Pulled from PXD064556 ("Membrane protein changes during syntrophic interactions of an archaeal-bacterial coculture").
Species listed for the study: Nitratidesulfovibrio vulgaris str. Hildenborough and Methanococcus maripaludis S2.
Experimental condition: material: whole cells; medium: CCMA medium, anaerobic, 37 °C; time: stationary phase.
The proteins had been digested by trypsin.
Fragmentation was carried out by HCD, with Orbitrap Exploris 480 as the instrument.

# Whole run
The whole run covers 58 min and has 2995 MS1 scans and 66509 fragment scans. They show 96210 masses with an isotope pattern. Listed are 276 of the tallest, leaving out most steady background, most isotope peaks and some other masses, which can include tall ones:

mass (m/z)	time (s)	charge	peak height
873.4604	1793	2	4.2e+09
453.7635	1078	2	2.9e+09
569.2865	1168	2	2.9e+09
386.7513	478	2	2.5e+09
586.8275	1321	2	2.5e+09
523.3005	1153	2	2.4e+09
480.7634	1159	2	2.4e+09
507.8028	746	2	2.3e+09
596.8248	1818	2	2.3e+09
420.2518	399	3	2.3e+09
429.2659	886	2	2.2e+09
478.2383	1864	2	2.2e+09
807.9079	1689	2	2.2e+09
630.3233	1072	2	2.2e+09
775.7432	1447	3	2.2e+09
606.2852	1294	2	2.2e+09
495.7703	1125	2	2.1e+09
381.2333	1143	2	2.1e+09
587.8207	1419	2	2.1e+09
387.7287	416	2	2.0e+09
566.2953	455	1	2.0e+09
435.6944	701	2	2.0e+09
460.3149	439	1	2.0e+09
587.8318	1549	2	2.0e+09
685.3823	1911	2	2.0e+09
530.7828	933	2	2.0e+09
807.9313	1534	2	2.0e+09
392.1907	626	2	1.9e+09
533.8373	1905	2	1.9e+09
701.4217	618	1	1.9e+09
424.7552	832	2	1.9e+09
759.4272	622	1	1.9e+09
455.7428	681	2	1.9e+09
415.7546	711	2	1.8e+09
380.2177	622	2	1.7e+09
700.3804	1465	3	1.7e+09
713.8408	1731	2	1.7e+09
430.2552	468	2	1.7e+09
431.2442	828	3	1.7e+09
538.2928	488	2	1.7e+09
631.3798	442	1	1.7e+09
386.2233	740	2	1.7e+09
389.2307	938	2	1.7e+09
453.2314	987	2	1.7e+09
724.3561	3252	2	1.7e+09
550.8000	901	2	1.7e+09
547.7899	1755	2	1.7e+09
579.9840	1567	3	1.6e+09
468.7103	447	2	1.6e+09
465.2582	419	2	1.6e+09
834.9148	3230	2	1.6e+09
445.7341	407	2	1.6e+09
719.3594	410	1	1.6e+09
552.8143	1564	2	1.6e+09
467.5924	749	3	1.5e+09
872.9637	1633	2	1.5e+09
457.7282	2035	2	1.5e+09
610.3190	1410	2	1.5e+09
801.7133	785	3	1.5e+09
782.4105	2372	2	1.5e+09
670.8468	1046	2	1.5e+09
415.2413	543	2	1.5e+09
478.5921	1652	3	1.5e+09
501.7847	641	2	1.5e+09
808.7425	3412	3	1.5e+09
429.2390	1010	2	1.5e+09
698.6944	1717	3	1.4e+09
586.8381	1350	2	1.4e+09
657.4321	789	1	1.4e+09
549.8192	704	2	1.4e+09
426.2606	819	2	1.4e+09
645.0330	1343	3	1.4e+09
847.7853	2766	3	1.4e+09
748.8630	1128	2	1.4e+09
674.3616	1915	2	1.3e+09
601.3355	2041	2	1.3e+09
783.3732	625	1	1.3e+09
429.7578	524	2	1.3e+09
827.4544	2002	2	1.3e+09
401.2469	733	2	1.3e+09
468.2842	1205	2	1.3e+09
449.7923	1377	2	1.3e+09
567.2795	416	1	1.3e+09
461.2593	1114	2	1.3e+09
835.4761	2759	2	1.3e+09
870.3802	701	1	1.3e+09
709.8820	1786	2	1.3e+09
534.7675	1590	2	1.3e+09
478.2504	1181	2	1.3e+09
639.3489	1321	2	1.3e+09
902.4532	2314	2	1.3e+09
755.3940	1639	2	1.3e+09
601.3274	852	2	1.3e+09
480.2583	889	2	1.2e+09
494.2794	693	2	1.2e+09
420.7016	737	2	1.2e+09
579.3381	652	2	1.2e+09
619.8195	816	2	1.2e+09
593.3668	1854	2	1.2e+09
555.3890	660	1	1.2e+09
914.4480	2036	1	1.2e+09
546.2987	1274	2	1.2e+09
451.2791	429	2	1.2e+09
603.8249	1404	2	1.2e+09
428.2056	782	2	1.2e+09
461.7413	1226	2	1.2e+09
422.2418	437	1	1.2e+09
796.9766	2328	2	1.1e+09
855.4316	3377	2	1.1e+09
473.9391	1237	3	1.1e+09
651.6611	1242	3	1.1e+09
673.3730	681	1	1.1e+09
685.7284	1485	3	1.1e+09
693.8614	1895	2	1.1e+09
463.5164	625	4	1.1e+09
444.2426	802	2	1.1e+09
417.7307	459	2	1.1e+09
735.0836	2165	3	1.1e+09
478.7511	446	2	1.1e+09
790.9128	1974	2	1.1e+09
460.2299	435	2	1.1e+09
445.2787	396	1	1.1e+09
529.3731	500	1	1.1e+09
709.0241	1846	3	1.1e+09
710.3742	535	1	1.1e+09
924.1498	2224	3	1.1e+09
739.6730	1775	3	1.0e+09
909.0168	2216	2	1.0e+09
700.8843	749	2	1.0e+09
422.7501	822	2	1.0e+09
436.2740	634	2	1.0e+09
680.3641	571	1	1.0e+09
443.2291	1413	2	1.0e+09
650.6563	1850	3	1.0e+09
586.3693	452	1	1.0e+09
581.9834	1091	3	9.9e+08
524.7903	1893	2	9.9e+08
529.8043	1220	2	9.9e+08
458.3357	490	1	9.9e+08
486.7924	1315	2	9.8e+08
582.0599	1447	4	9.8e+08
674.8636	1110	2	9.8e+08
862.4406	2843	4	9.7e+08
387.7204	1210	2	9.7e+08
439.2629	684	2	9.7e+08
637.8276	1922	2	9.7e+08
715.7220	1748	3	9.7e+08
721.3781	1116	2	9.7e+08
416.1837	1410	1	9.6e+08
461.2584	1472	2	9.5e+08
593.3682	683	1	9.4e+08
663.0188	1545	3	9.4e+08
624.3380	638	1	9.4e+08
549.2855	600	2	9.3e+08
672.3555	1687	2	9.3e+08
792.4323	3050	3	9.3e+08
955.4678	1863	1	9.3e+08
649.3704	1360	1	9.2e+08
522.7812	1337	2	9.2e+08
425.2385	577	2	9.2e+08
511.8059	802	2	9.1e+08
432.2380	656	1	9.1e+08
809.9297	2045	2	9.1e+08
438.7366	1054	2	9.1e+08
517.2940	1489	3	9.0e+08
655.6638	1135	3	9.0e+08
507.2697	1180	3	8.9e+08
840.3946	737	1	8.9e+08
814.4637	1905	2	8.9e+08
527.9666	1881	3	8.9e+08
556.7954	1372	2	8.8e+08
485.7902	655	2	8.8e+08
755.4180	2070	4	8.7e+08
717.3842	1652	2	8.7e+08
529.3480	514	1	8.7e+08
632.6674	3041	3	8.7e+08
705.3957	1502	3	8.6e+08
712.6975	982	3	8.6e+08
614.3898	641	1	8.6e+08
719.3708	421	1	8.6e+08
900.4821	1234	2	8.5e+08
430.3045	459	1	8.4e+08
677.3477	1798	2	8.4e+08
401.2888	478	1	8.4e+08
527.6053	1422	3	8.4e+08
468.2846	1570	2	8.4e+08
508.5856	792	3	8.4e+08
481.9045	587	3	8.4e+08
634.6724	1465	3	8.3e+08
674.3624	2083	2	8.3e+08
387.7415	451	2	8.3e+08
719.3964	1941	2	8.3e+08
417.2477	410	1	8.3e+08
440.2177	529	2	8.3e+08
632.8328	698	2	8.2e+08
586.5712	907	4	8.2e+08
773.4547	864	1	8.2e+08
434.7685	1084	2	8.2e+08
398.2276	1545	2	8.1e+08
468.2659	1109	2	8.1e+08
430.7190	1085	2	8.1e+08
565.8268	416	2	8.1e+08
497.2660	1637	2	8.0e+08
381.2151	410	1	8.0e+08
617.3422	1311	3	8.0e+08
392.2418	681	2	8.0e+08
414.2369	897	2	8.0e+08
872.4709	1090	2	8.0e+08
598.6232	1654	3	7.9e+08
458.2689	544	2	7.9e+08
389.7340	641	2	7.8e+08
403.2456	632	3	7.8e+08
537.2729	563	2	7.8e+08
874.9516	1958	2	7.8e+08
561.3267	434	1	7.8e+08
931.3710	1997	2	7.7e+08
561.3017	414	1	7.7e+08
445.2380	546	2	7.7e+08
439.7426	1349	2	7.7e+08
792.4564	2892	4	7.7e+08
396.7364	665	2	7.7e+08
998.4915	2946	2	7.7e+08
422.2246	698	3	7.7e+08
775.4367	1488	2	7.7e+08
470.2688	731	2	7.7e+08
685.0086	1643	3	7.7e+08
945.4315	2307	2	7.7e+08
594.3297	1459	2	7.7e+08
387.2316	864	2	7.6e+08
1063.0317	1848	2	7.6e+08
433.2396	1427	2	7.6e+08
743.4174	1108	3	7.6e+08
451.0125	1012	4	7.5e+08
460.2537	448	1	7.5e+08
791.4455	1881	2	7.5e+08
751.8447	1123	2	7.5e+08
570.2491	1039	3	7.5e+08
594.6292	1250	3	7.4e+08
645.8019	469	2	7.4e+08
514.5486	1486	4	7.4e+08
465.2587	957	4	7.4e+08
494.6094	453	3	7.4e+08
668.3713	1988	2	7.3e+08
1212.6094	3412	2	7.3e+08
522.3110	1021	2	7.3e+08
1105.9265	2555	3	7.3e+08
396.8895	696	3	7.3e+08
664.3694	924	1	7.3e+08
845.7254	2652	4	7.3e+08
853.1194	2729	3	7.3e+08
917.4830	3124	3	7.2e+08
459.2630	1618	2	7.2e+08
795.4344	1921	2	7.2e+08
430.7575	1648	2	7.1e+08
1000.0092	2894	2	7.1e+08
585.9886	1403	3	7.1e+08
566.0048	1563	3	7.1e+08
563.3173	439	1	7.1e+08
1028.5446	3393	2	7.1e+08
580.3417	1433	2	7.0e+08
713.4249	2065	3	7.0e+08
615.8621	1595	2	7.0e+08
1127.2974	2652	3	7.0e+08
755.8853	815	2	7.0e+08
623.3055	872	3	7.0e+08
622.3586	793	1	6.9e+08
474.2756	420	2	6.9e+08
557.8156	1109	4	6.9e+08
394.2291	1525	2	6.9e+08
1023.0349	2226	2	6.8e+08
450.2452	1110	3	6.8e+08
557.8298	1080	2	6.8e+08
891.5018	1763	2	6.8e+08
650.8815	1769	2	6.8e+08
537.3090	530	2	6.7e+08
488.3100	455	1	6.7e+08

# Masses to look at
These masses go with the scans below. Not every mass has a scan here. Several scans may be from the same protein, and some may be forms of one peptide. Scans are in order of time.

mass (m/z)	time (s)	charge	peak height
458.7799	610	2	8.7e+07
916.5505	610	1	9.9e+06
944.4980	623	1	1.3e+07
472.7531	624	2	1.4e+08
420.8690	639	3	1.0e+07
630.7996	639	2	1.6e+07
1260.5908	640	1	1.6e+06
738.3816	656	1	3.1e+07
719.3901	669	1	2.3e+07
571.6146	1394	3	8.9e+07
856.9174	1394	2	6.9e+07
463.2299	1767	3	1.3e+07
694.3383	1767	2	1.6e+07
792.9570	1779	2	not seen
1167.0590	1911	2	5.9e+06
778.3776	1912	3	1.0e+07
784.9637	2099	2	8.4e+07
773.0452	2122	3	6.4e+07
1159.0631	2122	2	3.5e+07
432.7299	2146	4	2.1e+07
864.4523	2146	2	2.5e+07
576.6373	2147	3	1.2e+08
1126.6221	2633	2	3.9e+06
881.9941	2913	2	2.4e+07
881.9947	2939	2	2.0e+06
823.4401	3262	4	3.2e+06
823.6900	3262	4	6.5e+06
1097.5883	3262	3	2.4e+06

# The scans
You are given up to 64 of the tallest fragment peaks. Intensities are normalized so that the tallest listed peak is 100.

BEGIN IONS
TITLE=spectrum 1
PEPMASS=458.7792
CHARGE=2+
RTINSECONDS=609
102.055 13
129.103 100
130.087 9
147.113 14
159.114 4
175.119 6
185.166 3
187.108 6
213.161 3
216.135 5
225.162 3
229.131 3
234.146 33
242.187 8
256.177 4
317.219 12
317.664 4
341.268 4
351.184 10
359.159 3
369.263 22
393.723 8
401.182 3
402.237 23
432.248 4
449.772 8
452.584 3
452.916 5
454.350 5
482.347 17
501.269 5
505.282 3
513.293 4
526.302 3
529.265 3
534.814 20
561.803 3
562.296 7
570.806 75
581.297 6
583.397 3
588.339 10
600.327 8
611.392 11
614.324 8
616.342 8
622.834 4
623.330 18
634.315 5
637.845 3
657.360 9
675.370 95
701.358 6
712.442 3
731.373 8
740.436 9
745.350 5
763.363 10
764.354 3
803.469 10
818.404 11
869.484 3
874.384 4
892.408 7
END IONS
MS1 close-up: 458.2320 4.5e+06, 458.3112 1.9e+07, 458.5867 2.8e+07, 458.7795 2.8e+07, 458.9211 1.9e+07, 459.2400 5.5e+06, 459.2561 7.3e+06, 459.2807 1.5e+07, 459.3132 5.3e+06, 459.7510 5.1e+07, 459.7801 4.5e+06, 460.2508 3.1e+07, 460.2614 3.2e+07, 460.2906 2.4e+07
Peptide candidates:
#1 LKSGVDGLK (0.99)
Protein: Phosphoenolpyruvate synthase (DVU_1833, Q72B07, Nitratidesulfovibrio vulgaris)
Marked peaks:
129.103  y1-H2O
130.087  y1-NH3
147.113  y1
225.162  b2-NH3
242.187  b2
317.219  y3
393.723  y8-NH3++
402.237  y8++
432.248  y4
449.772  parent-H2O++
588.339  y6
657.360  b7
675.370  y7
803.469  y8
Apparently also in the isolation window: VSDGVGVER [z=2] - y1 175.119, b2 187.108, b4 359.159, y6 616.342, y7 731.373, y8 818.404

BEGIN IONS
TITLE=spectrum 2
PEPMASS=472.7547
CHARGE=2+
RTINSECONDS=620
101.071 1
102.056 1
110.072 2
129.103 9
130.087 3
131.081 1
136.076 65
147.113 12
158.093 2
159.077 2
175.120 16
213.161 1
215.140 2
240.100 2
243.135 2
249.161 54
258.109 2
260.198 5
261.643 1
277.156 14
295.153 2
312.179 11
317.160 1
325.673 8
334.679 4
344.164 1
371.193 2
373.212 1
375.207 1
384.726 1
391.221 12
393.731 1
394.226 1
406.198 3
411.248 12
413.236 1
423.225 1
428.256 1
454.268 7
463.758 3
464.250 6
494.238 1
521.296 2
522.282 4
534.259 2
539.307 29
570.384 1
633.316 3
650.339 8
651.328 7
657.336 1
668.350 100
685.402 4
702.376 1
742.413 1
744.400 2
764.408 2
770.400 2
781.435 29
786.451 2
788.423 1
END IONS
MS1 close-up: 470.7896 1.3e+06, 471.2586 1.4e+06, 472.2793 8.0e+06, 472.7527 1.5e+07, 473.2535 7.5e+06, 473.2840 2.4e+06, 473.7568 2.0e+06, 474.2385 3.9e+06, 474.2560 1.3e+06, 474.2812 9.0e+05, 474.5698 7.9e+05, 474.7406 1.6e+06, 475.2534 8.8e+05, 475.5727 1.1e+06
Peptide candidates:
#1 YLEQVHR (0.99)
Protein: Phosphoenolpyruvate synthase (DVU_1833, Q72B07, Nitratidesulfovibrio vulgaris)
Marked peaks:
101.071  imm(Q)
102.056  imm(E)
110.072  imm(H)
136.076  imm(Y)
158.093  y1-NH3
175.120  y1
215.140  LE-CO internal
240.100  EQ-H2O internal
243.135  LE internal
249.161  a2
258.109  EQ internal
261.643  y4-NH3++
277.156  b2
295.153  y2-NH3
312.179  y2
325.673  y5-H2O++
334.679  y5++
371.193  LEQ internal
391.221  y6++
406.198  b3
411.248  y3
494.238  EQVH internal
521.296  y4-H2O
522.282  y4-NH3
534.259  b4
539.307  y4
650.339  y5-H2O
651.328  y5-NH3
668.350  y5
764.408  y6-NH3
781.435  y6

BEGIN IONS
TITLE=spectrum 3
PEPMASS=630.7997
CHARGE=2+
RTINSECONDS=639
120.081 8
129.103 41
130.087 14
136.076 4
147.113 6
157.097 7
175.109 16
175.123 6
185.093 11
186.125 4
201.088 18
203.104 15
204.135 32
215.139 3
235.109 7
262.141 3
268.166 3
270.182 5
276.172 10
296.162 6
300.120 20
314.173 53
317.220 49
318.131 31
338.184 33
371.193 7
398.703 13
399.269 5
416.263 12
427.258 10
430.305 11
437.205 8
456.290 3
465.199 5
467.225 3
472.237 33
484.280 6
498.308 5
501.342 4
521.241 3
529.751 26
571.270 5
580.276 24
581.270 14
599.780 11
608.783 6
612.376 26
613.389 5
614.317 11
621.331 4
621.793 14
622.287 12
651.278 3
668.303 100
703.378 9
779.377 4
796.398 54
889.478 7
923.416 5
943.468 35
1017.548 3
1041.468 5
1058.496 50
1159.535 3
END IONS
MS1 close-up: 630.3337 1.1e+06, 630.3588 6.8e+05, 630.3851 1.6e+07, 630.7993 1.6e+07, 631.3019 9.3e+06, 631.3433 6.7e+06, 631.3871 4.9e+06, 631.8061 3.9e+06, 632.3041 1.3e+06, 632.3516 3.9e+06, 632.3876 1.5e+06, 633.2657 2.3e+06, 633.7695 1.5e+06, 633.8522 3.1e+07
Peptide candidates:
#1 TTDFKSNEYR (0.99)
Protein: Phosphoenolpyruvate synthase (DVU_1833, Q72B07, Nitratidesulfovibrio vulgaris)
Marked peaks:
120.081  imm(F)
136.076  imm(Y)
175.109  a2
185.093  b2-H2O
203.104  b2
276.172  FK internal
300.120  b3-H2O
318.131  b3
338.184  y2
398.703  y6++
437.205  a4
465.199  b4
467.225  y3
472.237  y7++
521.241  y8-NH3++
529.751  y8++
571.270  y9-H2O++
580.276  y9++
581.270  y4
621.793  parent-H2O++
622.287  parent-NH3++
651.278  y5-NH3
668.303  y5
779.377  y6-NH3
796.398  y6
923.416  b8
943.468  y7
1041.468  y8-NH3
1058.496  y8
1159.535  y9

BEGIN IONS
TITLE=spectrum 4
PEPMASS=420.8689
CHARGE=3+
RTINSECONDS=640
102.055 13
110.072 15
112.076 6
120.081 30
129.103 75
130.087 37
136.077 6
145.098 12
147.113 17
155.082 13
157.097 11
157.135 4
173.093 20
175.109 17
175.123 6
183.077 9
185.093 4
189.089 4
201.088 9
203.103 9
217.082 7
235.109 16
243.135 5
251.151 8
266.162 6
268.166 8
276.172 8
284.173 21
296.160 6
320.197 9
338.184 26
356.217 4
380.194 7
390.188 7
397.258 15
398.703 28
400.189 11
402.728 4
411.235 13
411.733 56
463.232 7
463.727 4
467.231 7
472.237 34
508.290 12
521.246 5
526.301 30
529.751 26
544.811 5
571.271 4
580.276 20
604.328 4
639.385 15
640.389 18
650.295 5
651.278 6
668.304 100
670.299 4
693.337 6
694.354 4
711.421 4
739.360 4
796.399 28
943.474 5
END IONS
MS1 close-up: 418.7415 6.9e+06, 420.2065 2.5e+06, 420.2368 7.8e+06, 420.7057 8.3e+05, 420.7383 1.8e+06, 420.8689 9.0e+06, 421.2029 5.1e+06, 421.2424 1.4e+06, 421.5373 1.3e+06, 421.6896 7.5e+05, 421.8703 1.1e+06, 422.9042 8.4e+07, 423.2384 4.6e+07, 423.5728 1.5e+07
The same neutral mass as scan 3, in a different charge state and at about the same time. Recurring here: that scan's y3, y5, y6, y6++, y7, y7++, y8++ and y9++.
Peptide candidates:
#1 TTDFKSNEYR (0.99)
Protein: Phosphoenolpyruvate synthase (DVU_1833, Q72B07, Nitratidesulfovibrio vulgaris)
Marked peaks:
102.055  imm(E)
120.081  imm(F)
136.077  imm(Y)
175.109  a2
175.123  y1
185.093  b2-H2O
203.103  b2
338.184  y2
390.188  y6-NH3++
398.703  y6++
463.232  y7-H2O++
463.727  y7-NH3++
467.231  y3
472.237  y7++
529.751  y8++
571.271  y9-H2O++
580.276  y9++
650.295  y5-H2O
651.278  y5-NH3
668.304  y5
796.399  y6
943.474  y7

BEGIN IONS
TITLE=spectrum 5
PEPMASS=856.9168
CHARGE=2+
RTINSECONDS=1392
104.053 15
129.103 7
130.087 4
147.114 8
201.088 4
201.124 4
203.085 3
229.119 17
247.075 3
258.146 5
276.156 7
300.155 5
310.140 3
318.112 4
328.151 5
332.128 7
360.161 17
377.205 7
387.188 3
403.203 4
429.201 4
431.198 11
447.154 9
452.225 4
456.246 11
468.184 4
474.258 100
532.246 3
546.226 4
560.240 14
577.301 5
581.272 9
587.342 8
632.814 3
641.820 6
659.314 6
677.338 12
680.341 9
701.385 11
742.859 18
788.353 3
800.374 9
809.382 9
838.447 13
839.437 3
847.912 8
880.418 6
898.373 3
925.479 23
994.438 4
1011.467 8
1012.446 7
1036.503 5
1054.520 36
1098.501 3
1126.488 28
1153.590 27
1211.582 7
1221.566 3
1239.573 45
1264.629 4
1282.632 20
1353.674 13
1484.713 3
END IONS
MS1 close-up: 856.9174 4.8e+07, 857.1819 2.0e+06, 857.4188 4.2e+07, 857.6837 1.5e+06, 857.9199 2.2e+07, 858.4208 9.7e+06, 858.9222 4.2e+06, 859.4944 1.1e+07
Peptide candidates:
#1 LDMAEVESHNIPTEK (0.99)
Protein: Phosphoenolpyruvate synthase (DVU_1833, Q72B07, Nitratidesulfovibrio vulgaris)
Marked peaks:
104.053  imm(M)
129.103  y1-H2O
130.087  y1-NH3
147.114  y1
201.088  AE internal
201.124  a2
203.085  MA internal
229.119  b2
247.075  DM internal
258.146  y2-H2O
276.156  y2
300.155  AEV internal
310.140  PTE-H2O internal
318.112  DMA internal
328.151  PTE internal
332.128  MAE internal
360.161  b3
377.205  y3
403.203  a4
429.201  AEVE internal
431.198  b4
447.154  DMAE internal
452.225  SHNI internal
456.246  y4-H2O
468.184  ESHN internal
474.258  y4
532.246  a5
560.240  b5
577.301  y10++
587.342  y5
632.814  y11-H2O++
641.820  y11++
659.314  b6
677.338  y12++
701.385  y6
742.859  y13++
788.353  b7
800.374  y14++
838.447  y7
847.912  parent-H2O++
925.479  y8
994.438  b9-H2O
1012.446  b9
1036.503  y9-H2O
1054.520  y9
1098.501  a10
1126.488  b10
1153.590  y10
1211.582  a11
1221.566  b11-H2O
1239.573  b11
1264.629  y11-H2O
1282.632  y11
1353.674  y12
1484.713  y13

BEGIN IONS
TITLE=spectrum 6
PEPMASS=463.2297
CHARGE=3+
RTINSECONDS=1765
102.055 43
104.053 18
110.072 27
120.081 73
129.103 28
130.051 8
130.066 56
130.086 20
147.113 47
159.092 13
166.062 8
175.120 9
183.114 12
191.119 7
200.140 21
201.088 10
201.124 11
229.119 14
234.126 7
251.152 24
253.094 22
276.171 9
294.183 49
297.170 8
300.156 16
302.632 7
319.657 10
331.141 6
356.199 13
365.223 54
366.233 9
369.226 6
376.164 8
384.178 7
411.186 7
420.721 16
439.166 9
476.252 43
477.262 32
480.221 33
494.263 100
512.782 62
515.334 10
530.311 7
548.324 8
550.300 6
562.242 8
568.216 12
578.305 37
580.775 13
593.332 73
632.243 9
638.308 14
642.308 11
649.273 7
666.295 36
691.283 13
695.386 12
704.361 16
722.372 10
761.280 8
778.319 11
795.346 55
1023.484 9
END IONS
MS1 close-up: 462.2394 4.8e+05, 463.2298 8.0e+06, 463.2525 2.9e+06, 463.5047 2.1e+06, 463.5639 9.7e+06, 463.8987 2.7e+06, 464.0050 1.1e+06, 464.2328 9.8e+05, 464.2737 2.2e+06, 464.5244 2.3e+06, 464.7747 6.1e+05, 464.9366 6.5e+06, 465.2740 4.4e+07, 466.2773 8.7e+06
Peptide candidates:
#1 NIHDWEVEAFK (0.99)
Protein: Phosphoenolpyruvate synthase (DVU_1833, Q72B07, Nitratidesulfovibrio vulgaris)
Marked peaks:
102.055  imm(E)
110.072  imm(H)
120.081  imm(F)
129.103  y1-H2O
130.086  y1-NH3
147.113  y1
159.092  imm(W)
183.114  y3++
200.140  a2
201.088  EA internal
201.124  EV-CO internal
229.119  EV internal
251.152  IH internal
253.094  HD internal
276.171  y2-H2O
294.183  y2
297.170  y5++
300.156  VEA internal
365.223  y3
476.252  y4-H2O
480.221  b4
494.263  y4
568.216  HDWE internal
580.775  y9++
593.332  y5
638.308  a5
649.273  b5-NH3
666.295  b5
704.361  y6-H2O
722.372  y6
778.319  b6-NH3
795.346  b6
1023.484  y8

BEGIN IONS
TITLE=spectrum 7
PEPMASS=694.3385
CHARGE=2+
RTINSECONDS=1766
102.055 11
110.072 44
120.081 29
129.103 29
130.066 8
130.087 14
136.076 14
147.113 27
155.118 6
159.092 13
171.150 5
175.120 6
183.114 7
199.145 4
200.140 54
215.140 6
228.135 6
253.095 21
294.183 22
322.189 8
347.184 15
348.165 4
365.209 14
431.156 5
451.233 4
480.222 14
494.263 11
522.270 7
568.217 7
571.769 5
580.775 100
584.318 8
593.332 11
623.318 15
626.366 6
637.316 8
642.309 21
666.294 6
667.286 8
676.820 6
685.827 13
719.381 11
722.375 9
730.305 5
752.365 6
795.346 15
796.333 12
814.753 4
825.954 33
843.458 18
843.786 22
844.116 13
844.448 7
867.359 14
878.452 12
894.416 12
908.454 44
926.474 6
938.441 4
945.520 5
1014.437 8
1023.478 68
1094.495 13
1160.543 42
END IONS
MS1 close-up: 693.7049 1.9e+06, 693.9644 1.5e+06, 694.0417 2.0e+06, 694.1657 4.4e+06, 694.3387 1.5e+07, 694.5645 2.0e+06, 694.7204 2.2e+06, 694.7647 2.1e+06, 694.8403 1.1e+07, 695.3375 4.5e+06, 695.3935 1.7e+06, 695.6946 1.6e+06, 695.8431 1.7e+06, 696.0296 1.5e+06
Same neutral mass as scan 6, in a different charge state and at about the same time. Recurring here: scan 6's b6, y1, y2, y4, y5, y6, y8 and y9++.
Peptide candidates:
#1 NIHDWEVEAFK (0.99)
Protein: Phosphoenolpyruvate synthase (DVU_1833, Q72B07, Nitratidesulfovibrio vulgaris)
Marked peaks:
102.055  imm(E)
110.072  imm(H)
120.081  imm(F)
129.103  y1-H2O
130.087  y1-NH3
147.113  y1
159.092  imm(W)
200.140  a2
228.135  b2
253.095  HD internal
294.183  y2
347.184  b3-H2O
348.165  b3-NH3
431.156  DWE internal
480.222  b4
494.263  y4
568.217  HDWE internal
571.769  y9-H2O++
580.775  y9++
593.332  y5
637.316  y10++
685.827  parent-NH3++
722.375  y6
795.346  b6
894.416  b7
908.454  y7
1023.478  y8
1094.495  b9
1160.543  y9

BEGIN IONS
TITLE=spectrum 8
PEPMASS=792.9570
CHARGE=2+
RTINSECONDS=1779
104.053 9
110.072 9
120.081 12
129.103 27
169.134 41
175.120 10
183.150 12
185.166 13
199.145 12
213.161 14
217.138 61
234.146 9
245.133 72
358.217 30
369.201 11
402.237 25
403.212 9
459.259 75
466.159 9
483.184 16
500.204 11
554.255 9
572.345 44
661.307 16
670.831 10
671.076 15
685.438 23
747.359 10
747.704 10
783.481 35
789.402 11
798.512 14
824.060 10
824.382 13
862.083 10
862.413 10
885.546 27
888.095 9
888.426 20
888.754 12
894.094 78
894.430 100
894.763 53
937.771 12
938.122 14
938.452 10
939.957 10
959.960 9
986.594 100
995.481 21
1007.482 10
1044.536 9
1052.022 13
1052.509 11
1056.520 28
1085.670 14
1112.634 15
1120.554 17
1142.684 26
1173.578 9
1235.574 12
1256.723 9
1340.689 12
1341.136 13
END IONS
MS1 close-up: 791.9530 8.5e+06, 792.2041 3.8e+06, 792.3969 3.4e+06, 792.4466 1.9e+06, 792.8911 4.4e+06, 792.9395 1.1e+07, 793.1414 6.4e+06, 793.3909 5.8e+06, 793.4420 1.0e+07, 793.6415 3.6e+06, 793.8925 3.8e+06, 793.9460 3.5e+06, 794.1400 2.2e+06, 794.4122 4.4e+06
Peptide candidates:
#1 VILM[Oxidation]SEIPANAVLAK (0.60)
Protein: Phosphoenolpyruvate synthase (DVU_1833, Q72B07, Nitratidesulfovibrio vulgaris), if the peptide is right
Marked peaks:
104.053  imm(M)
129.103  y1-H2O
185.166  a2
213.161  b2
783.481  y8
1112.634  y11
Apparently also in the isolation window: VDNNGVTSLIIGPASK [z=2] - y2 234.146, y4 402.237, y5 459.259, y6 572.345, y8 798.512, y9 885.546, y10 986.594, y12 1142.684, y13 1256.723

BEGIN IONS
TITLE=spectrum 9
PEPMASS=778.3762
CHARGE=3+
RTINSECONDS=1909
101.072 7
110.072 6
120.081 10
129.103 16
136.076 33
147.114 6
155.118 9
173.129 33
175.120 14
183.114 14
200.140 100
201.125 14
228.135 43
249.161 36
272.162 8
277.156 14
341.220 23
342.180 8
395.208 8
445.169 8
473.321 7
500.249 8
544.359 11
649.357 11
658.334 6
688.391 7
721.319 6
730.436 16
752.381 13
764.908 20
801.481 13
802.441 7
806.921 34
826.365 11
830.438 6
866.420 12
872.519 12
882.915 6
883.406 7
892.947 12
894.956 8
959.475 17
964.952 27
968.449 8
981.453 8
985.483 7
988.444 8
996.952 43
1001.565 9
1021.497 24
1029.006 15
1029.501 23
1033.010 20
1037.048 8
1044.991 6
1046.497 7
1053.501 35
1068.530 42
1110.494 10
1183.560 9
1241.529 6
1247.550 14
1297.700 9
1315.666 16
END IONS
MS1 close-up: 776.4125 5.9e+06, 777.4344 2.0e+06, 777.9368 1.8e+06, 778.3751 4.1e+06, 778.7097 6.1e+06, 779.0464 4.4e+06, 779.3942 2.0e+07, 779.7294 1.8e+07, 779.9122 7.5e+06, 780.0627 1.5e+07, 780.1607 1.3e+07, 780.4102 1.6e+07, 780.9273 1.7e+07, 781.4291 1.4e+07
Peptide candidates:
#1 NLLGGNLFEQHEDNPM[Oxidation]LGYR (0.99)
Protein: Phosphoenolpyruvate synthase (DVU_1833, Q72B07, Nitratidesulfovibrio vulgaris)
Marked peaks:
101.072  imm(Q)
110.072  imm(H)
120.081  imm(F)
136.076  imm(Y)
175.120  y1
200.140  a2
228.135  b2
341.220  b3
342.180  LGGN internal
395.208  y3
752.381  y6
826.365  y13++
866.420  y7
882.915  y14++
964.952  y17-CH4SO++
968.449  y16++
981.453  y8
988.444  y17-NH3++
996.952  y17++
1021.497  y18-CH4SO++
1044.991  y18-NH3++
1046.497  y9-CH4SO
1053.501  y18++
1110.494  y9
1183.560  y10-CH4SO
1247.550  y10

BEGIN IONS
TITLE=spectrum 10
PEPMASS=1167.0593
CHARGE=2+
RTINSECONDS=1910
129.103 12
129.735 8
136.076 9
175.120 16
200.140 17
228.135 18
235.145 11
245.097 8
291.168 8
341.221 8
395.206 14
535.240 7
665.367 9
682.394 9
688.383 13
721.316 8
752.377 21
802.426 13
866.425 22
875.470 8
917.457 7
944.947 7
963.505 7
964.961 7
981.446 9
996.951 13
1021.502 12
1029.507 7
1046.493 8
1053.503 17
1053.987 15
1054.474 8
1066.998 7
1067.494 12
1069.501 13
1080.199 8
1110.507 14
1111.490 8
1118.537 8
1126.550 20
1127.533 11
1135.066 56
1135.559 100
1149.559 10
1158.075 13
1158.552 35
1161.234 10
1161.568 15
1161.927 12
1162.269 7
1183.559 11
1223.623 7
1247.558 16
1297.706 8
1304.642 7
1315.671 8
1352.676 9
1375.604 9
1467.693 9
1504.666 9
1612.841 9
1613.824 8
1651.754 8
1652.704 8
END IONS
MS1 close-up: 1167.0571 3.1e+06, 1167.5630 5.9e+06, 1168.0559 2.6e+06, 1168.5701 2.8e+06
The same neutral mass as scan 9, in a different charge state and at about the same time. Recurring here: that scan's y3, y6, y7, y8, y9, y10, y17++ and y18++.
Peptide candidates:
#1 NLLGGNLFEQHEDNPM[Oxidation]LGYR (0.99)
Protein: Phosphoenolpyruvate synthase (DVU_1833, Q72B07, Nitratidesulfovibrio vulgaris)
Marked peaks:
136.076  imm(Y)
175.120  y1
200.140  a2
228.135  b2
341.221  b3
395.206  y3
665.367  b7-NH3
682.394  b7
688.383  y6-CH4SO
752.377  y6
802.426  y7-CH4SO
866.425  y7
917.457  y8-CH4SO
981.446  y8
996.951  y17++
1021.502  y18-CH4SO++
1046.493  y9-CH4SO
1053.503  y18++
1110.507  y9
1135.066  parent-CH4SO++
1135.559  parent-CH4SO++ 13C
1158.552  parent-NH3++
1183.559  y10-CH4SO
1223.623  b11
1247.558  y10
1352.676  b12
1375.604  y11
1467.693  b13
1504.666  y12

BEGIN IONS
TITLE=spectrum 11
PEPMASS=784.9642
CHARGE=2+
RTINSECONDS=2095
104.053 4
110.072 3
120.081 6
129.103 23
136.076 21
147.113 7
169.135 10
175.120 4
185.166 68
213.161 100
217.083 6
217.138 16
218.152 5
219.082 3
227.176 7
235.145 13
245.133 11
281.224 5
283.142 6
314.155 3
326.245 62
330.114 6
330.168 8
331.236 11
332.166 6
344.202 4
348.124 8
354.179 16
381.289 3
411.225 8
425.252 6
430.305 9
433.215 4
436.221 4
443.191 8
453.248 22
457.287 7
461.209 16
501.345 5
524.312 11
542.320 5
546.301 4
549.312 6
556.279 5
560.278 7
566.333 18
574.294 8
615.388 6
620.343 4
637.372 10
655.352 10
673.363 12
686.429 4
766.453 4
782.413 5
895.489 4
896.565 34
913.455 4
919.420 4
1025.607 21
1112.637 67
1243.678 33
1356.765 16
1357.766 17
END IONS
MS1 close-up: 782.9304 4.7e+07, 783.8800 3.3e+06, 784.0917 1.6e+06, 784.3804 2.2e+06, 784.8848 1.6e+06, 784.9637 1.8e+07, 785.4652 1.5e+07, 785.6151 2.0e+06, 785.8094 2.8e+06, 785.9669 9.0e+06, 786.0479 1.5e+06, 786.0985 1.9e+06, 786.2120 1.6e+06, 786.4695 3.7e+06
Peptide candidates:
#1 VILMSEIPANAVLAK (0.99)
Protein: Phosphoenolpyruvate synthase (DVU_1833, Q72B07, Nitratidesulfovibrio vulgaris)
Marked peaks:
104.053  imm(M)
129.103  y1-H2O
147.113  y1
185.166  a2
213.161  b2
217.083  SE internal
217.138  LM-CO internal
218.152  y2
219.082  MS internal
227.176  IL internal
245.133  LM internal
283.142  PAN internal
314.155  LMS-H2O internal
326.245  b3
330.114  MSE-H2O internal
330.168  SEI internal
331.236  y3
332.166  LMS internal
348.124  MSE internal
354.179  PANA internal
411.225  EIPA internal
430.305  y4
453.248  PANAV internal
457.287  b4
461.209  LMSE internal
501.345  y5
566.333  PANAVL internal
615.388  y6
655.352  b6-H2O
673.363  b6
686.429  y7
766.453  y8-NH3
896.565  y9
1025.607  y10
1112.637  y11
1243.678  y12
1356.765  y13
1357.766  y13 13C

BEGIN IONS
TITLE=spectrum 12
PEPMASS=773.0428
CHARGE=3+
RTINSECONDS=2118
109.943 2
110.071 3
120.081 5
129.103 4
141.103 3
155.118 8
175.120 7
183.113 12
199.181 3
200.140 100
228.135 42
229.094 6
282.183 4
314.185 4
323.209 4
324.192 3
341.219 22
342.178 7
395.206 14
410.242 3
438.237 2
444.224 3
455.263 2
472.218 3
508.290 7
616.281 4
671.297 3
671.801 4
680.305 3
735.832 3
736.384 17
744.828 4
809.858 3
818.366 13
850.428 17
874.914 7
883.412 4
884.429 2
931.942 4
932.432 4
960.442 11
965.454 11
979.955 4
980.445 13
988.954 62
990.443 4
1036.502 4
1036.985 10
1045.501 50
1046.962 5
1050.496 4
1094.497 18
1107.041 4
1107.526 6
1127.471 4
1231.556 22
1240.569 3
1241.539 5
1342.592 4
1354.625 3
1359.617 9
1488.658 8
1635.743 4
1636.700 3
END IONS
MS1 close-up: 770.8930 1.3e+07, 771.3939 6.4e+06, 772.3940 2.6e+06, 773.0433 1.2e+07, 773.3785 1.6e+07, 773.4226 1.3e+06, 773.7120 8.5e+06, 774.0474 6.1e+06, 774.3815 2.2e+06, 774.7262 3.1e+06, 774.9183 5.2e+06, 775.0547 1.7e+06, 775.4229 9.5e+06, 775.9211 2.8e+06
Compared with scan 10, this peptide measures about 16.00 Da lighter. Recurring here: scan 10's b2, b3, y1 and y3. Moved by the same mass: scan 10's y6 to 736.384, y7 to 850.428, y8 to 965.454, y9 to 1094.497, y10 to 1231.556.
Peptide candidates:
#1 NLLGGNLFEQHEDNPMLGYR (0.99)
Protein: Phosphoenolpyruvate synthase (DVU_1833, Q72B07, Nitratidesulfovibrio vulgaris)
Marked peaks:
110.071  imm(H)
120.081  imm(F)
175.120  y1
200.140  a2
228.135  b2
229.094  GGN internal
323.209  b3-H2O
324.192  b3-NH3
341.219  b3
342.178  LGGN internal
395.206  y3
438.237  b5-NH3
455.263  b5
508.290  y4
616.281  y10++
671.801  y11-NH3++
735.832  y12-H2O++
736.384  y6
744.828  y12++
809.858  y13-NH3++
818.366  y13++
850.428  y7
874.914  y14++
960.442  y16++
965.454  y8
979.955  y17-H2O++
980.445  y17-NH3++
988.954  y17++
1036.985  y18-NH3++
1045.501  y18++
1094.497  y9
1231.556  y10
1342.592  y11-NH3
1359.617  y11
1488.658  y12
1635.743  y13

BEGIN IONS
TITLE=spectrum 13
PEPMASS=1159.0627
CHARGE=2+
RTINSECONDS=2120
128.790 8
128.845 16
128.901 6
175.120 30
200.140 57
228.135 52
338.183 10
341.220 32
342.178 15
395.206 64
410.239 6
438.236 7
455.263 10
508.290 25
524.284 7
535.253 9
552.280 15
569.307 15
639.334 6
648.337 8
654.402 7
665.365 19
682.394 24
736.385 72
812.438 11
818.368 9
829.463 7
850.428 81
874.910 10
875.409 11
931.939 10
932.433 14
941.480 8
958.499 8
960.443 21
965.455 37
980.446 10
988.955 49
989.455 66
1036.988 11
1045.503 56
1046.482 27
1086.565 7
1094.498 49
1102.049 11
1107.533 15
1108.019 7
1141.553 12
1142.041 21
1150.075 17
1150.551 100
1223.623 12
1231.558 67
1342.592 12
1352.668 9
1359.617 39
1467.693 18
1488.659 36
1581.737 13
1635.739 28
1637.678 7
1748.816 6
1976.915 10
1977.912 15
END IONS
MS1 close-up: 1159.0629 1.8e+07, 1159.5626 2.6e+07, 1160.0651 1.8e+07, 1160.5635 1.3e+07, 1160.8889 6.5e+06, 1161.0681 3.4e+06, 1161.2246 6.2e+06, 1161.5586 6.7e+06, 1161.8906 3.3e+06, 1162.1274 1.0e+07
The same neutral mass as scan 12, in a different charge state and at about the same time. Recurring here: that scan's y11, y12, y13, y13++, y14++, y16++, y17++ and y18++.
Peptide candidates:
#1 NLLGGNLFEQHEDNPMLGYR (0.99)
Protein: Phosphoenolpyruvate synthase (DVU_1833, Q72B07, Nitratidesulfovibrio vulgaris)
Marked peaks:
175.120  y1
200.140  a2
228.135  b2
338.183  y2
341.220  b3
342.178  LGGN internal
395.206  y3
438.236  b5-NH3
455.263  b5
508.290  y4
552.280  b6-NH3
569.307  b6
639.334  y5
665.365  b7-NH3
682.394  b7
736.385  y6
812.438  b8-NH3
818.368  y13++
829.463  b8
850.428  y7
874.910  y14++
875.409  y14++ 13C
931.939  y15++
932.433  y15++ 13C
941.480  b9-NH3
958.499  b9
960.443  y16++
965.455  y8
980.446  y17-NH3++
988.955  y17++
989.455  y17++ 13C
1036.988  y18-NH3++
1045.503  y18++
1086.565  b10
1094.498  y9
1102.049  y19++
1150.551  parent-NH3++
1223.623  b11
1231.558  y10
1342.592  y11-NH3
1352.668  b12
1359.617  y11
1467.693  b13
1488.659  y12
1581.737  b14
1635.739  y13
1748.816  y14
1976.915  y17
1977.912  y17 13C

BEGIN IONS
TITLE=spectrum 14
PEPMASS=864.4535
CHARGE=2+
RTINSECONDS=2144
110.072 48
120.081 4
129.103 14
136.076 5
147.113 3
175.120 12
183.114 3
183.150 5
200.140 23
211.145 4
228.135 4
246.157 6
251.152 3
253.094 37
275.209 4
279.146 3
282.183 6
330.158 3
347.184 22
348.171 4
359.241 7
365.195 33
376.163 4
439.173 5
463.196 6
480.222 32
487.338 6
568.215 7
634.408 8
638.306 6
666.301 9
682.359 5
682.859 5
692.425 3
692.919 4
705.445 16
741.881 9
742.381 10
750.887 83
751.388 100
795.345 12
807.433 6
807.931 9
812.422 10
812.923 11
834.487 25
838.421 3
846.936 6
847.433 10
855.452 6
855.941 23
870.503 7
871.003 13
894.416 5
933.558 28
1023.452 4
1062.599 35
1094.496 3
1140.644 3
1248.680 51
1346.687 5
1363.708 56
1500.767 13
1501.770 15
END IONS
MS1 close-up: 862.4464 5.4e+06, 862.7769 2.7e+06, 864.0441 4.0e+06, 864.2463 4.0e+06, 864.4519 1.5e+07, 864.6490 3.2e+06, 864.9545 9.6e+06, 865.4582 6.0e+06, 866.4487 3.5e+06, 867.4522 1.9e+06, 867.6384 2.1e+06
Against scan 6, this peptide measures about 340.23 Da heavier. The peaks in common include scan 6's b4, b5 and b6. Moved by the same mass: scan 6's y1 to 487.338 (y4 here), y2 to 634.408 (y5 here), y3 to 705.445 (y6 here), y4 to 834.487 (y7 here), y5 to 933.558 (y8 here).
Peptide candidates:
#1 NIHDWEVEAFKLAR (0.99)
Protein: Phosphoenolpyruvate synthase (DVU_1833, Q72B07, Nitratidesulfovibrio vulgaris)
Marked peaks:
110.072  imm(H)
120.081  imm(F)
175.120  y1
200.140  a2
228.135  b2
246.157  y2
251.152  IH internal
253.094  HD internal
347.184  b3-H2O
348.171  b3-NH3
359.241  y3
365.195  b3
439.173  HDW internal
463.196  b4-NH3
480.222  b4
487.338  y4
568.215  HDWE internal
634.408  y5
638.306  a5
666.301  b5
682.359  y11++
682.859  y11++ 13C
705.445  y6
741.881  b12++
742.381  b12++ 13C
750.887  y12++
751.388  y12++ 13C
795.345  b6
807.433  y13++
807.931  y13++ 13C
834.487  y7
855.452  parent-H2O++
855.941  parent-NH3++
894.416  b7
933.558  y8
1023.452  b8
1062.599  y9
1094.496  b9
1248.680  y10
1346.687  y11-NH3
1363.708  y11
1500.767  y12
1501.770  y12 13C

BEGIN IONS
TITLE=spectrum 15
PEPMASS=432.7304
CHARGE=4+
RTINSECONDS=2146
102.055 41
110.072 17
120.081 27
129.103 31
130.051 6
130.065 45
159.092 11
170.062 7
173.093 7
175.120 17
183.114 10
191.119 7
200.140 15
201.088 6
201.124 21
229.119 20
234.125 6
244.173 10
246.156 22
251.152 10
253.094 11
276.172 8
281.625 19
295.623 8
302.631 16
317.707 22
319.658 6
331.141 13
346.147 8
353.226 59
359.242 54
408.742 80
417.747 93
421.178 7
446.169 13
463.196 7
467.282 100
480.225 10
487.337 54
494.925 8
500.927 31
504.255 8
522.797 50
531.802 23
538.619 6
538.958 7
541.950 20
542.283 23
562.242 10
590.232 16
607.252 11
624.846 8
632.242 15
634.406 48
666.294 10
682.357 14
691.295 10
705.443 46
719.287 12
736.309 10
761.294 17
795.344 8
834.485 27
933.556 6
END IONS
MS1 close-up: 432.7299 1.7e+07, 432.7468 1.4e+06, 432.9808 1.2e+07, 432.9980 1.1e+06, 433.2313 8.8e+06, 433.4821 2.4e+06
Same neutral mass as scan 14, in a different charge state and at about the same time. Shared peaks include that scan's y2, y3, y4, y5, y6, y7, y8 and y11++.
Peptide candidates:
#1 NIHDWEVEAFKLAR (0.99)
Protein: Phosphoenolpyruvate synthase (DVU_1833, Q72B07, Nitratidesulfovibrio vulgaris)
Marked peaks:
102.055  imm(E)
110.072  imm(H)
120.081  imm(F)
159.092  imm(W)
173.093  EA-CO internal
175.120  y1
200.140  a2
201.088  EA internal
201.124  EV-CO internal
229.119  EV internal
244.173  y4++
246.156  y2
251.152  IH internal
253.094  HD internal
276.172  FK internal
317.707  y5++
353.226  y6++
359.242  y3
408.742  y7-H2O++
417.747  y7++
463.196  b4-NH3
467.282  y8++
480.225  b4
487.337  y4
494.925  b12+++
500.927  y12+++
522.797  y9-H2O++
531.802  y9++
538.619  y13+++
538.958  y13+++ 13C
624.846  y10++
634.406  y5
682.357  y11++
705.443  y6
795.344  b6
834.485  y7
933.556  y8

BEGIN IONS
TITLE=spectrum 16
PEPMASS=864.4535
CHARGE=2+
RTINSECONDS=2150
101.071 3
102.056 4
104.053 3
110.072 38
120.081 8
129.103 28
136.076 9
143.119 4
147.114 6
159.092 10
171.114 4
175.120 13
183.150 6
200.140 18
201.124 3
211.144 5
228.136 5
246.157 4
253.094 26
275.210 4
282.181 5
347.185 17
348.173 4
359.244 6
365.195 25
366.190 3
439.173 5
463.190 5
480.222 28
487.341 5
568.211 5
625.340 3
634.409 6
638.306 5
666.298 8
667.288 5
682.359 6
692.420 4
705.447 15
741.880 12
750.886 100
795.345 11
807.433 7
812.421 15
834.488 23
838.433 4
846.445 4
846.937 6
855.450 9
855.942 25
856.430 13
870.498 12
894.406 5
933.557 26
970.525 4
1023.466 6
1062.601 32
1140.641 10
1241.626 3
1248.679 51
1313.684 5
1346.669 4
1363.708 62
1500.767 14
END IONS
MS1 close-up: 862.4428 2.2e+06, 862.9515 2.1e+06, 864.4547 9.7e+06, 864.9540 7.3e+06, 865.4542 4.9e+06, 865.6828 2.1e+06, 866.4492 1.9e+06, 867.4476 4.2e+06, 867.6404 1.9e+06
The same precursor as scan 14 and at about the same time. The peaks in common include scan 14's y8, y9, y10, y11, y11++, y12, y12++ and y13++.
Peptide candidates:
#1 NIHDWEVEAFKLAR (0.99)
Protein: Phosphoenolpyruvate synthase (DVU_1833, Q72B07, Nitratidesulfovibrio vulgaris)
Marked peaks:
102.056  imm(E)
110.072  imm(H)
120.081  imm(F)
159.092  imm(W)
175.120  y1
200.140  a2
228.136  b2
246.157  y2
253.094  HD internal
347.185  b3-H2O
348.173  b3-NH3
359.244  y3
365.195  b3
439.173  HDW internal
463.190  b4-NH3
480.222  b4
487.341  y4
634.409  y5
638.306  a5
666.298  b5
682.359  y11++
705.447  y6
741.880  b12++
750.886  y12++
795.345  b6
807.433  y13++
834.488  y7
855.450  parent-H2O++
855.942  parent-NH3++
894.406  b7
933.557  y8
1023.466  b8
1062.601  y9
1248.679  y10
1346.669  y11-NH3
1363.708  y11
1500.767  y12

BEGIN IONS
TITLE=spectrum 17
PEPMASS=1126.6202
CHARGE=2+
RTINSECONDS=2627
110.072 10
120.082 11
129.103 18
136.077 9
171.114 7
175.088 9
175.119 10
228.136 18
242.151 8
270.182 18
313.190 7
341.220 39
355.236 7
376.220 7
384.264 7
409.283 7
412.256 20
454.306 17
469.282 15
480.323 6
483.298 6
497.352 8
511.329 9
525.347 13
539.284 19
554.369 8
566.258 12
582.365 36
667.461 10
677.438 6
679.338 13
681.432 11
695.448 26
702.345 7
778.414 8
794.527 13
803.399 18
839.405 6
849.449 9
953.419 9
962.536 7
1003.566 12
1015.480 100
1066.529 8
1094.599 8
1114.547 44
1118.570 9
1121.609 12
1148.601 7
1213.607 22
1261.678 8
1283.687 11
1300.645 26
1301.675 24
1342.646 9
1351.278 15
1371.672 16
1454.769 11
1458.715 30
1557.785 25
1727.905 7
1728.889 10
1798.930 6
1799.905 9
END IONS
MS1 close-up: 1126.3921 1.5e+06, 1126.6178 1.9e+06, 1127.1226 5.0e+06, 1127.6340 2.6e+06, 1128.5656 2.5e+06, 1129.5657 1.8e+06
Peptide candidates:
#1 GLVAIAGIVSASVVPDTYYQTK (0.99)
Protein: Phosphoenolpyruvate synthase (DVU_1833, Q72B07, Nitratidesulfovibrio vulgaris)
Marked peaks:
129.103  y1-H2O
136.077  imm(Y)
171.114  b2
242.151  IAG internal
270.182  b3
313.190  AIAG internal
341.220  b4
355.236  VAIA internal
376.220  y3
454.306  b5
525.347  b6
539.284  y4
554.369  a7
582.365  b7
677.438  b8-H2O
695.448  b8
702.345  y5
794.527  b9
803.399  y6
1015.480  y8
1114.547  y9
1213.607  y10
1300.645  y11
1371.672  y12
1458.715  y13
1557.785  y14
1727.905  y16
1798.930  y17

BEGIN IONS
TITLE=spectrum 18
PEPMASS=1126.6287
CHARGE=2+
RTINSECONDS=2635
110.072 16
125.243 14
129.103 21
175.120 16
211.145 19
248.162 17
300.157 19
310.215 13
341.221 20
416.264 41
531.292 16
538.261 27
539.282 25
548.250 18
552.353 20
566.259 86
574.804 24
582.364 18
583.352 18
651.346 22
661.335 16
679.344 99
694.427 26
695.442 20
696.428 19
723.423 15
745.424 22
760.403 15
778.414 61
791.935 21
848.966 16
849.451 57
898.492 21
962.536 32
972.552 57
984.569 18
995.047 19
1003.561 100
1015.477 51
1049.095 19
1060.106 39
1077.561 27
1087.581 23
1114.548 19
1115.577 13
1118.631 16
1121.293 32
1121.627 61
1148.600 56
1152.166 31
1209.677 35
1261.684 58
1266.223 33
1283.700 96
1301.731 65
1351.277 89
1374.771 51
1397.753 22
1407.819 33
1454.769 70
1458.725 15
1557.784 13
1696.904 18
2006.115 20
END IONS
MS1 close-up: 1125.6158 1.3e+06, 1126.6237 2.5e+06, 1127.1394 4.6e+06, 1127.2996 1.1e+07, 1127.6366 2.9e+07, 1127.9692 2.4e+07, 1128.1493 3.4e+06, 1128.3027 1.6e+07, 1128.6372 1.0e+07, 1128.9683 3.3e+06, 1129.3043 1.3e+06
Same precursor as scan 17 and at about the same time. Shared peaks include that scan's b4, b7, b8, y4, y8, y9, y13 and y14.
Peptide candidates:
#1 GLVAIAGIVSASVVPDTYYQTK (0.90)
Protein: Phosphoenolpyruvate synthase (DVU_1833, Q72B07, Nitratidesulfovibrio vulgaris)
Marked peaks:
129.103  y1-H2O
248.162  y2
341.221  b4
539.282  y4
582.364  b7
695.442  b8
1015.477  y8
1114.548  y9
1458.725  y13
1557.784  y14

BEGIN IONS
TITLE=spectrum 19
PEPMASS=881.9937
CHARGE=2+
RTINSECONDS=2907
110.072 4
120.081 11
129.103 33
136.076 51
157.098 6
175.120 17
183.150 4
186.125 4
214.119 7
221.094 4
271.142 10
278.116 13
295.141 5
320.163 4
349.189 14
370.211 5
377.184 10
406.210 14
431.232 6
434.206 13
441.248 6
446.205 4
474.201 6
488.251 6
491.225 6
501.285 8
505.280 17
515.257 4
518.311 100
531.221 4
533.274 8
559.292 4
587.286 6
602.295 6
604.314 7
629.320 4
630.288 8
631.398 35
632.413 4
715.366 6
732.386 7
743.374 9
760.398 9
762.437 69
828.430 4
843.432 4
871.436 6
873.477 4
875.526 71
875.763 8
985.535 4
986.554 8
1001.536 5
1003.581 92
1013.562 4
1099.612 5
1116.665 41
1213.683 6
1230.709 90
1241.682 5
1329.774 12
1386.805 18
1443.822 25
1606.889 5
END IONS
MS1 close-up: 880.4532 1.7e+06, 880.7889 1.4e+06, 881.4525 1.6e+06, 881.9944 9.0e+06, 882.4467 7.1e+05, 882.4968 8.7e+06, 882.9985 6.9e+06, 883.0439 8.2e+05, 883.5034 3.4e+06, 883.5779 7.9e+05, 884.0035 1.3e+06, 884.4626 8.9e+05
Peptide candidates:
#1 GVYGGVNLQIMLPFVR (0.99)
Protein: Phosphoenolpyruvate synthase (DVU_1833, Q72B07, Nitratidesulfovibrio vulgaris)
Marked peaks:
120.081  imm(F)
129.103  a2
136.076  imm(Y)
157.098  b2
175.120  y1
186.125  VN-CO internal
214.119  VN internal
221.094  YG internal
271.142  GVN internal
278.116  YGG internal
320.163  b3
349.189  a4
377.184  b4
406.210  a5
434.206  b5
501.285  y4-NH3
505.280  a6
518.311  y4
533.274  b6
630.288  b7-NH3
631.398  y5
743.374  b8-NH3
760.398  b8
762.437  y6
871.436  b9-NH3
873.477  parent-NH3++
875.526  y7
986.554  y8-NH3
1003.581  y8
1116.665  y9
1213.683  y10-NH3
1230.709  y10
1329.774  y11
1386.805  y12
1443.822  y13
1606.889  y14

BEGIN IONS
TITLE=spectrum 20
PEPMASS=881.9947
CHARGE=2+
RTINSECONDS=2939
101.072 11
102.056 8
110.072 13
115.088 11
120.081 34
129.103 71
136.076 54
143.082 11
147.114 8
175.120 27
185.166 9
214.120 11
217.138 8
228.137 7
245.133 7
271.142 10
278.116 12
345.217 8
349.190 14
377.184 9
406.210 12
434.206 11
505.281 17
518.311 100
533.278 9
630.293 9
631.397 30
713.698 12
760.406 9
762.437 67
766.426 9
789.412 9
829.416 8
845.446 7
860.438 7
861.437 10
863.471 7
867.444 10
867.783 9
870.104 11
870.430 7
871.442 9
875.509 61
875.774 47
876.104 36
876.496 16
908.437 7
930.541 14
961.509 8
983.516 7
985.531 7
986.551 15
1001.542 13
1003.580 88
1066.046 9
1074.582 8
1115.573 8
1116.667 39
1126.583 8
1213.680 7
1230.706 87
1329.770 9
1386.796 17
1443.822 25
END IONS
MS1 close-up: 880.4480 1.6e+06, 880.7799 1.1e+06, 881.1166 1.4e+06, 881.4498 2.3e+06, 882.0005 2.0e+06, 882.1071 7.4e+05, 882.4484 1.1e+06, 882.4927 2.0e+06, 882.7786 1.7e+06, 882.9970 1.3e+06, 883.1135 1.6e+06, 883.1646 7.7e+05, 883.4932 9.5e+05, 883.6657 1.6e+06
The same precursor as scan 19. Recurring here: that scan's y5, y6, y8, y9, y10, y11, y12 and y13.
Peptide candidates:
#1 GVYGGVNLQIMLPFVR (0.99)
Protein: Phosphoenolpyruvate synthase (DVU_1833, Q72B07, Nitratidesulfovibrio vulgaris)
Marked peaks:
101.072  imm(Q)
120.081  imm(F)
129.103  a2
136.076  imm(Y)
175.120  y1
214.120  VN internal
217.138  IM-CO internal
228.137  NL internal
245.133  IM internal
271.142  GVN internal
278.116  YGG internal
349.190  a4
377.184  b4
406.210  a5
434.206  b5
505.281  a6
518.311  y4
533.278  b6
630.293  b7-NH3
631.397  y5
760.406  b8
762.437  y6
871.442  b9-NH3
986.551  y8-NH3
1001.542  b10
1003.580  y8
1115.573  b11-NH3
1116.667  y9
1213.680  y10-NH3
1230.706  y10
1329.770  y11
1386.796  y12
1443.822  y13

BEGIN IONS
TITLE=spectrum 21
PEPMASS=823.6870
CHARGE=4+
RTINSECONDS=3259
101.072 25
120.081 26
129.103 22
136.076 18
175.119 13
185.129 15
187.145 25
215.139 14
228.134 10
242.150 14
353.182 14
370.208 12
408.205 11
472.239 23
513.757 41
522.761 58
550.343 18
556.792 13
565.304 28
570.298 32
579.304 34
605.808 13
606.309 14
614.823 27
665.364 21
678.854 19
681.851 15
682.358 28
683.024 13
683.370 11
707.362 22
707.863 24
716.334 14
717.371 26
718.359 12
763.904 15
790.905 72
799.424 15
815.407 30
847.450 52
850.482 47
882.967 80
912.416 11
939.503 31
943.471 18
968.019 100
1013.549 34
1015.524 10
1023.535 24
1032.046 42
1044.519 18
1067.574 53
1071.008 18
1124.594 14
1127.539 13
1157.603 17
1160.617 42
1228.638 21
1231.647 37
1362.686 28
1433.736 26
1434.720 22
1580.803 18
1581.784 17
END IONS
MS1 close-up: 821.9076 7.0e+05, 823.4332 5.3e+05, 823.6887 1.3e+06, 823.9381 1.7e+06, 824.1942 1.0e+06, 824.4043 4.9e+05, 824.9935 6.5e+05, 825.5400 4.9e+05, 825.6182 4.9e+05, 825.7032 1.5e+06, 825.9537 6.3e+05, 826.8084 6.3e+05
Peptide candidates:
#1 TGKEHYVQTLAQGLALFAMAFYGKDIVYR via the M+1 peak (0.99)
Protein: Phosphoenolpyruvate synthase (DVU_1833, Q72B07, Nitratidesulfovibrio vulgaris)
Marked peaks:
101.072  imm(Q)
120.081  imm(F)
136.076  imm(Y)
175.119  y1
185.129  LA internal
187.145  TL-CO internal
215.139  TL internal
228.134  VQ internal
242.150  GLA internal
370.208  LAQG internal
408.205  b7++
472.239  b8++
513.757  b9-H2O++
522.761  b9++
550.343  y4
565.304  y14+++
570.298  b10-H2O++
579.304  b10++
606.309  b11-NH3++
614.823  b11++
665.364  y5
678.854  b12++
681.851  y11++
682.358  y11++ 13C
707.362  b13++
707.863  b13++ 13C
716.334  b6
717.371  y12++
763.904  b14++
790.905  y13++
799.424  b15++
815.407  b7
847.450  y14++
850.482  y7
882.967  y15++
939.503  y16++
943.471  b8
968.019  y17++
1013.549  y8
1023.535  y18-NH3++
1032.046  y18++
1044.519  b9
1067.574  y19++
1157.603  b10
1160.617  y9
1228.638  b11
1231.647  y10
1362.686  y11
1433.736  y12
1580.803  y13

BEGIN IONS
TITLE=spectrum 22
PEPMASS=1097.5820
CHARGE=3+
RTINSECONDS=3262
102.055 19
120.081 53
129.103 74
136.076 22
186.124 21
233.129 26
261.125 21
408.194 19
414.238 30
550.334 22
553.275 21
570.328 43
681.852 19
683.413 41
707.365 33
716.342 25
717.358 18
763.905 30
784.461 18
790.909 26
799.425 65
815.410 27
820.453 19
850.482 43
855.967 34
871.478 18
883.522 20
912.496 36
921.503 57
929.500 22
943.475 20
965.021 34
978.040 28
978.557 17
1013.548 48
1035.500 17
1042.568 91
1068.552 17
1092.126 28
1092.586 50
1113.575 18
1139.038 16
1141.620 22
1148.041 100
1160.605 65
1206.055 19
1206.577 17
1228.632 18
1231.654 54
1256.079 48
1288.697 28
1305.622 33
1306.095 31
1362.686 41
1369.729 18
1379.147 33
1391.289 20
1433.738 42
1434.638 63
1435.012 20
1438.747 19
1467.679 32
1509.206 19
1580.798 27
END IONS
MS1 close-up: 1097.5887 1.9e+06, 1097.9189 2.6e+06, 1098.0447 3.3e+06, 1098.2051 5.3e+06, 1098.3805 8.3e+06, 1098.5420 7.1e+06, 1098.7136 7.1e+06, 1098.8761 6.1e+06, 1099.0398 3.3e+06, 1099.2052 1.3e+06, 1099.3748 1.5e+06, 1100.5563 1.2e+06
Peptide candidates:
#1 TGKEHYVQTLAQGLALFAMAFYGKDIVYR (0.99)
Protein: Phosphoenolpyruvate synthase (DVU_1833, Q72B07, Nitratidesulfovibrio vulgaris)
Marked peaks:
102.055  imm(E)
120.081  imm(F)
136.076  imm(Y)
414.238  QTLA internal
550.334  y4
553.275  b5
681.852  y11++
707.365  b13++
716.342  b6
763.905  b14++
790.909  y13++
799.425  b15++
815.410  b7
850.482  y7
855.967  b16++
929.500  b17++
943.475  b8
965.021  b18++
1013.548  y8
1160.605  y9
1228.632  b11
1231.654  y10
1362.686  y11
1369.729  y24++
1433.738  y12
1580.798  y13

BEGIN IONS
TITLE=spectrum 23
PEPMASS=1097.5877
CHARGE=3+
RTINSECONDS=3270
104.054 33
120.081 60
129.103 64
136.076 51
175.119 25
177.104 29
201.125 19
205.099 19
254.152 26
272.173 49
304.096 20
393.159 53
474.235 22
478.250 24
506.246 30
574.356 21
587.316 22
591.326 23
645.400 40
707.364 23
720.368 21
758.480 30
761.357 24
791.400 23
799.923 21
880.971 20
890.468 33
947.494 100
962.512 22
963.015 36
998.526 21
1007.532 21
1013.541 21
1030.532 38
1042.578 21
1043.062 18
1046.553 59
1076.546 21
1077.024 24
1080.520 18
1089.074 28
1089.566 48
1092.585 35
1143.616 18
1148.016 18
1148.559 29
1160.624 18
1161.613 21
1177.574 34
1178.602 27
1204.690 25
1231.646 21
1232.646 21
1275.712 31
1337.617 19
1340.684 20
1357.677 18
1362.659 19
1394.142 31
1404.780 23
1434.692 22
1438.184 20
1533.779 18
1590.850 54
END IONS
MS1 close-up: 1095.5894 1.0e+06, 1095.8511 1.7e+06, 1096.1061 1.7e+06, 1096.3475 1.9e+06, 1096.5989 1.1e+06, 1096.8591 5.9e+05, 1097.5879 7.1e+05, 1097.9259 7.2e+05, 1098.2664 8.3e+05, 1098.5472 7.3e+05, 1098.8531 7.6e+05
Same precursor as scan 22 and at about the same time. The peaks in common include that scan's b13++, y8, y9 and y10.
Peptide candidates:
#1 TGKEHYVQTLAQGLALFAMAFYGKDIVYR (0.60)
Protein: Phosphoenolpyruvate synthase (DVU_1833, Q72B07, Nitratidesulfovibrio vulgaris), if the peptide is right
Marked peaks:
104.054  imm(M)
120.081  imm(F)
136.076  imm(Y)
175.119  y1
707.364  b13++
1013.541  y8
1030.532  b19++
1160.624  y9
1231.646  y10
1232.646  y10 13C
1362.659  b25-NH3++
Apparently also in the isolation window: GFMGILNGDYDHLAEGDFYMVGGIEMALEK [z=3] - b2 205.099, b4 393.159, b5 506.246, y8 890.468, y9 947.494, y10 1046.553

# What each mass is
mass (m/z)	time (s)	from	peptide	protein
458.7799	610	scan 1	LKSGVDGLK	Phosphoenolpyruvate synthase (Q72B07)
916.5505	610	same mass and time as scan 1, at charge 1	LKSGVDGLK	Phosphoenolpyruvate synthase (Q72B07)
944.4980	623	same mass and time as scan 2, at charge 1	YLEQVHR	Phosphoenolpyruvate synthase (Q72B07)
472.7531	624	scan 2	YLEQVHR	Phosphoenolpyruvate synthase (Q72B07)
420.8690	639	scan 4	TTDFKSNEYR	Phosphoenolpyruvate synthase (Q72B07)
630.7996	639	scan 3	TTDFKSNEYR	Phosphoenolpyruvate synthase (Q72B07)
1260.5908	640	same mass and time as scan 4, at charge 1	TTDFKSNEYR	Phosphoenolpyruvate synthase (Q72B07)
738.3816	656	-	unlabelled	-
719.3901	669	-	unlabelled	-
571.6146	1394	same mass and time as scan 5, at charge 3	LDMAEVESHNIPTEK	Phosphoenolpyruvate synthase (Q72B07)
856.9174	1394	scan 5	LDMAEVESHNIPTEK	Phosphoenolpyruvate synthase (Q72B07)
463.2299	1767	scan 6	NIHDWEVEAFK	Phosphoenolpyruvate synthase (Q72B07)
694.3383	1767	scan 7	NIHDWEVEAFK	Phosphoenolpyruvate synthase (Q72B07)
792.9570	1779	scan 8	VILM[Oxidation]SEIPANAVLAK (uncertain)	Phosphoenolpyruvate synthase (Q72B07), if the peptide is right
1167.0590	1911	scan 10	NLLGGNLFEQHEDNPM[Oxidation]LGYR	Phosphoenolpyruvate synthase (Q72B07)
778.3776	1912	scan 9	NLLGGNLFEQHEDNPM[Oxidation]LGYR	Phosphoenolpyruvate synthase (Q72B07)
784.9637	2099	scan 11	VILMSEIPANAVLAK	Phosphoenolpyruvate synthase (Q72B07)
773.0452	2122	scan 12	NLLGGNLFEQHEDNPMLGYR	Phosphoenolpyruvate synthase (Q72B07)
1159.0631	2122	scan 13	NLLGGNLFEQHEDNPMLGYR	Phosphoenolpyruvate synthase (Q72B07)
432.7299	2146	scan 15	NIHDWEVEAFKLAR	Phosphoenolpyruvate synthase (Q72B07)
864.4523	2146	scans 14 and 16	NIHDWEVEAFKLAR	Phosphoenolpyruvate synthase (Q72B07)
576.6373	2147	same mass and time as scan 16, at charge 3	NIHDWEVEAFKLAR	Phosphoenolpyruvate synthase (Q72B07)
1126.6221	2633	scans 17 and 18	GLVAIAGIVSASVVPDTYYQTK	Phosphoenolpyruvate synthase (Q72B07)
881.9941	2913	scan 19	GVYGGVNLQIMLPFVR	Phosphoenolpyruvate synthase (Q72B07)
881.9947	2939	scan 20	GVYGGVNLQIMLPFVR	Phosphoenolpyruvate synthase (Q72B07)
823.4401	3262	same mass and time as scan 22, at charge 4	TGKEHYVQTLAQGLALFAMAFYGKDIVYR	Phosphoenolpyruvate synthase (Q72B07)
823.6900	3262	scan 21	TGKEHYVQTLAQGLALFAMAFYGKDIVYR via the M+1 peak	Phosphoenolpyruvate synthase (Q72B07)
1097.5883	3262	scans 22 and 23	TGKEHYVQTLAQGLALFAMAFYGKDIVYR	Phosphoenolpyruvate synthase (Q72B07)

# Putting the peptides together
- Scans 1, 2, 3, 4, 5, 6, 7, 9, 10, 11, 12, 13, 14, 15, 16, 17, 18, 19, 20, 21 and 22: 11 peptides of Phosphoenolpyruvate synthase (DVU_1833, Q72B07, Nitratidesulfovibrio vulgaris). These scans cover residues 833-891, 896-925, 936-966 and 1040-1076 of its 1191 residues. Scans 8 and 23 may belong here too.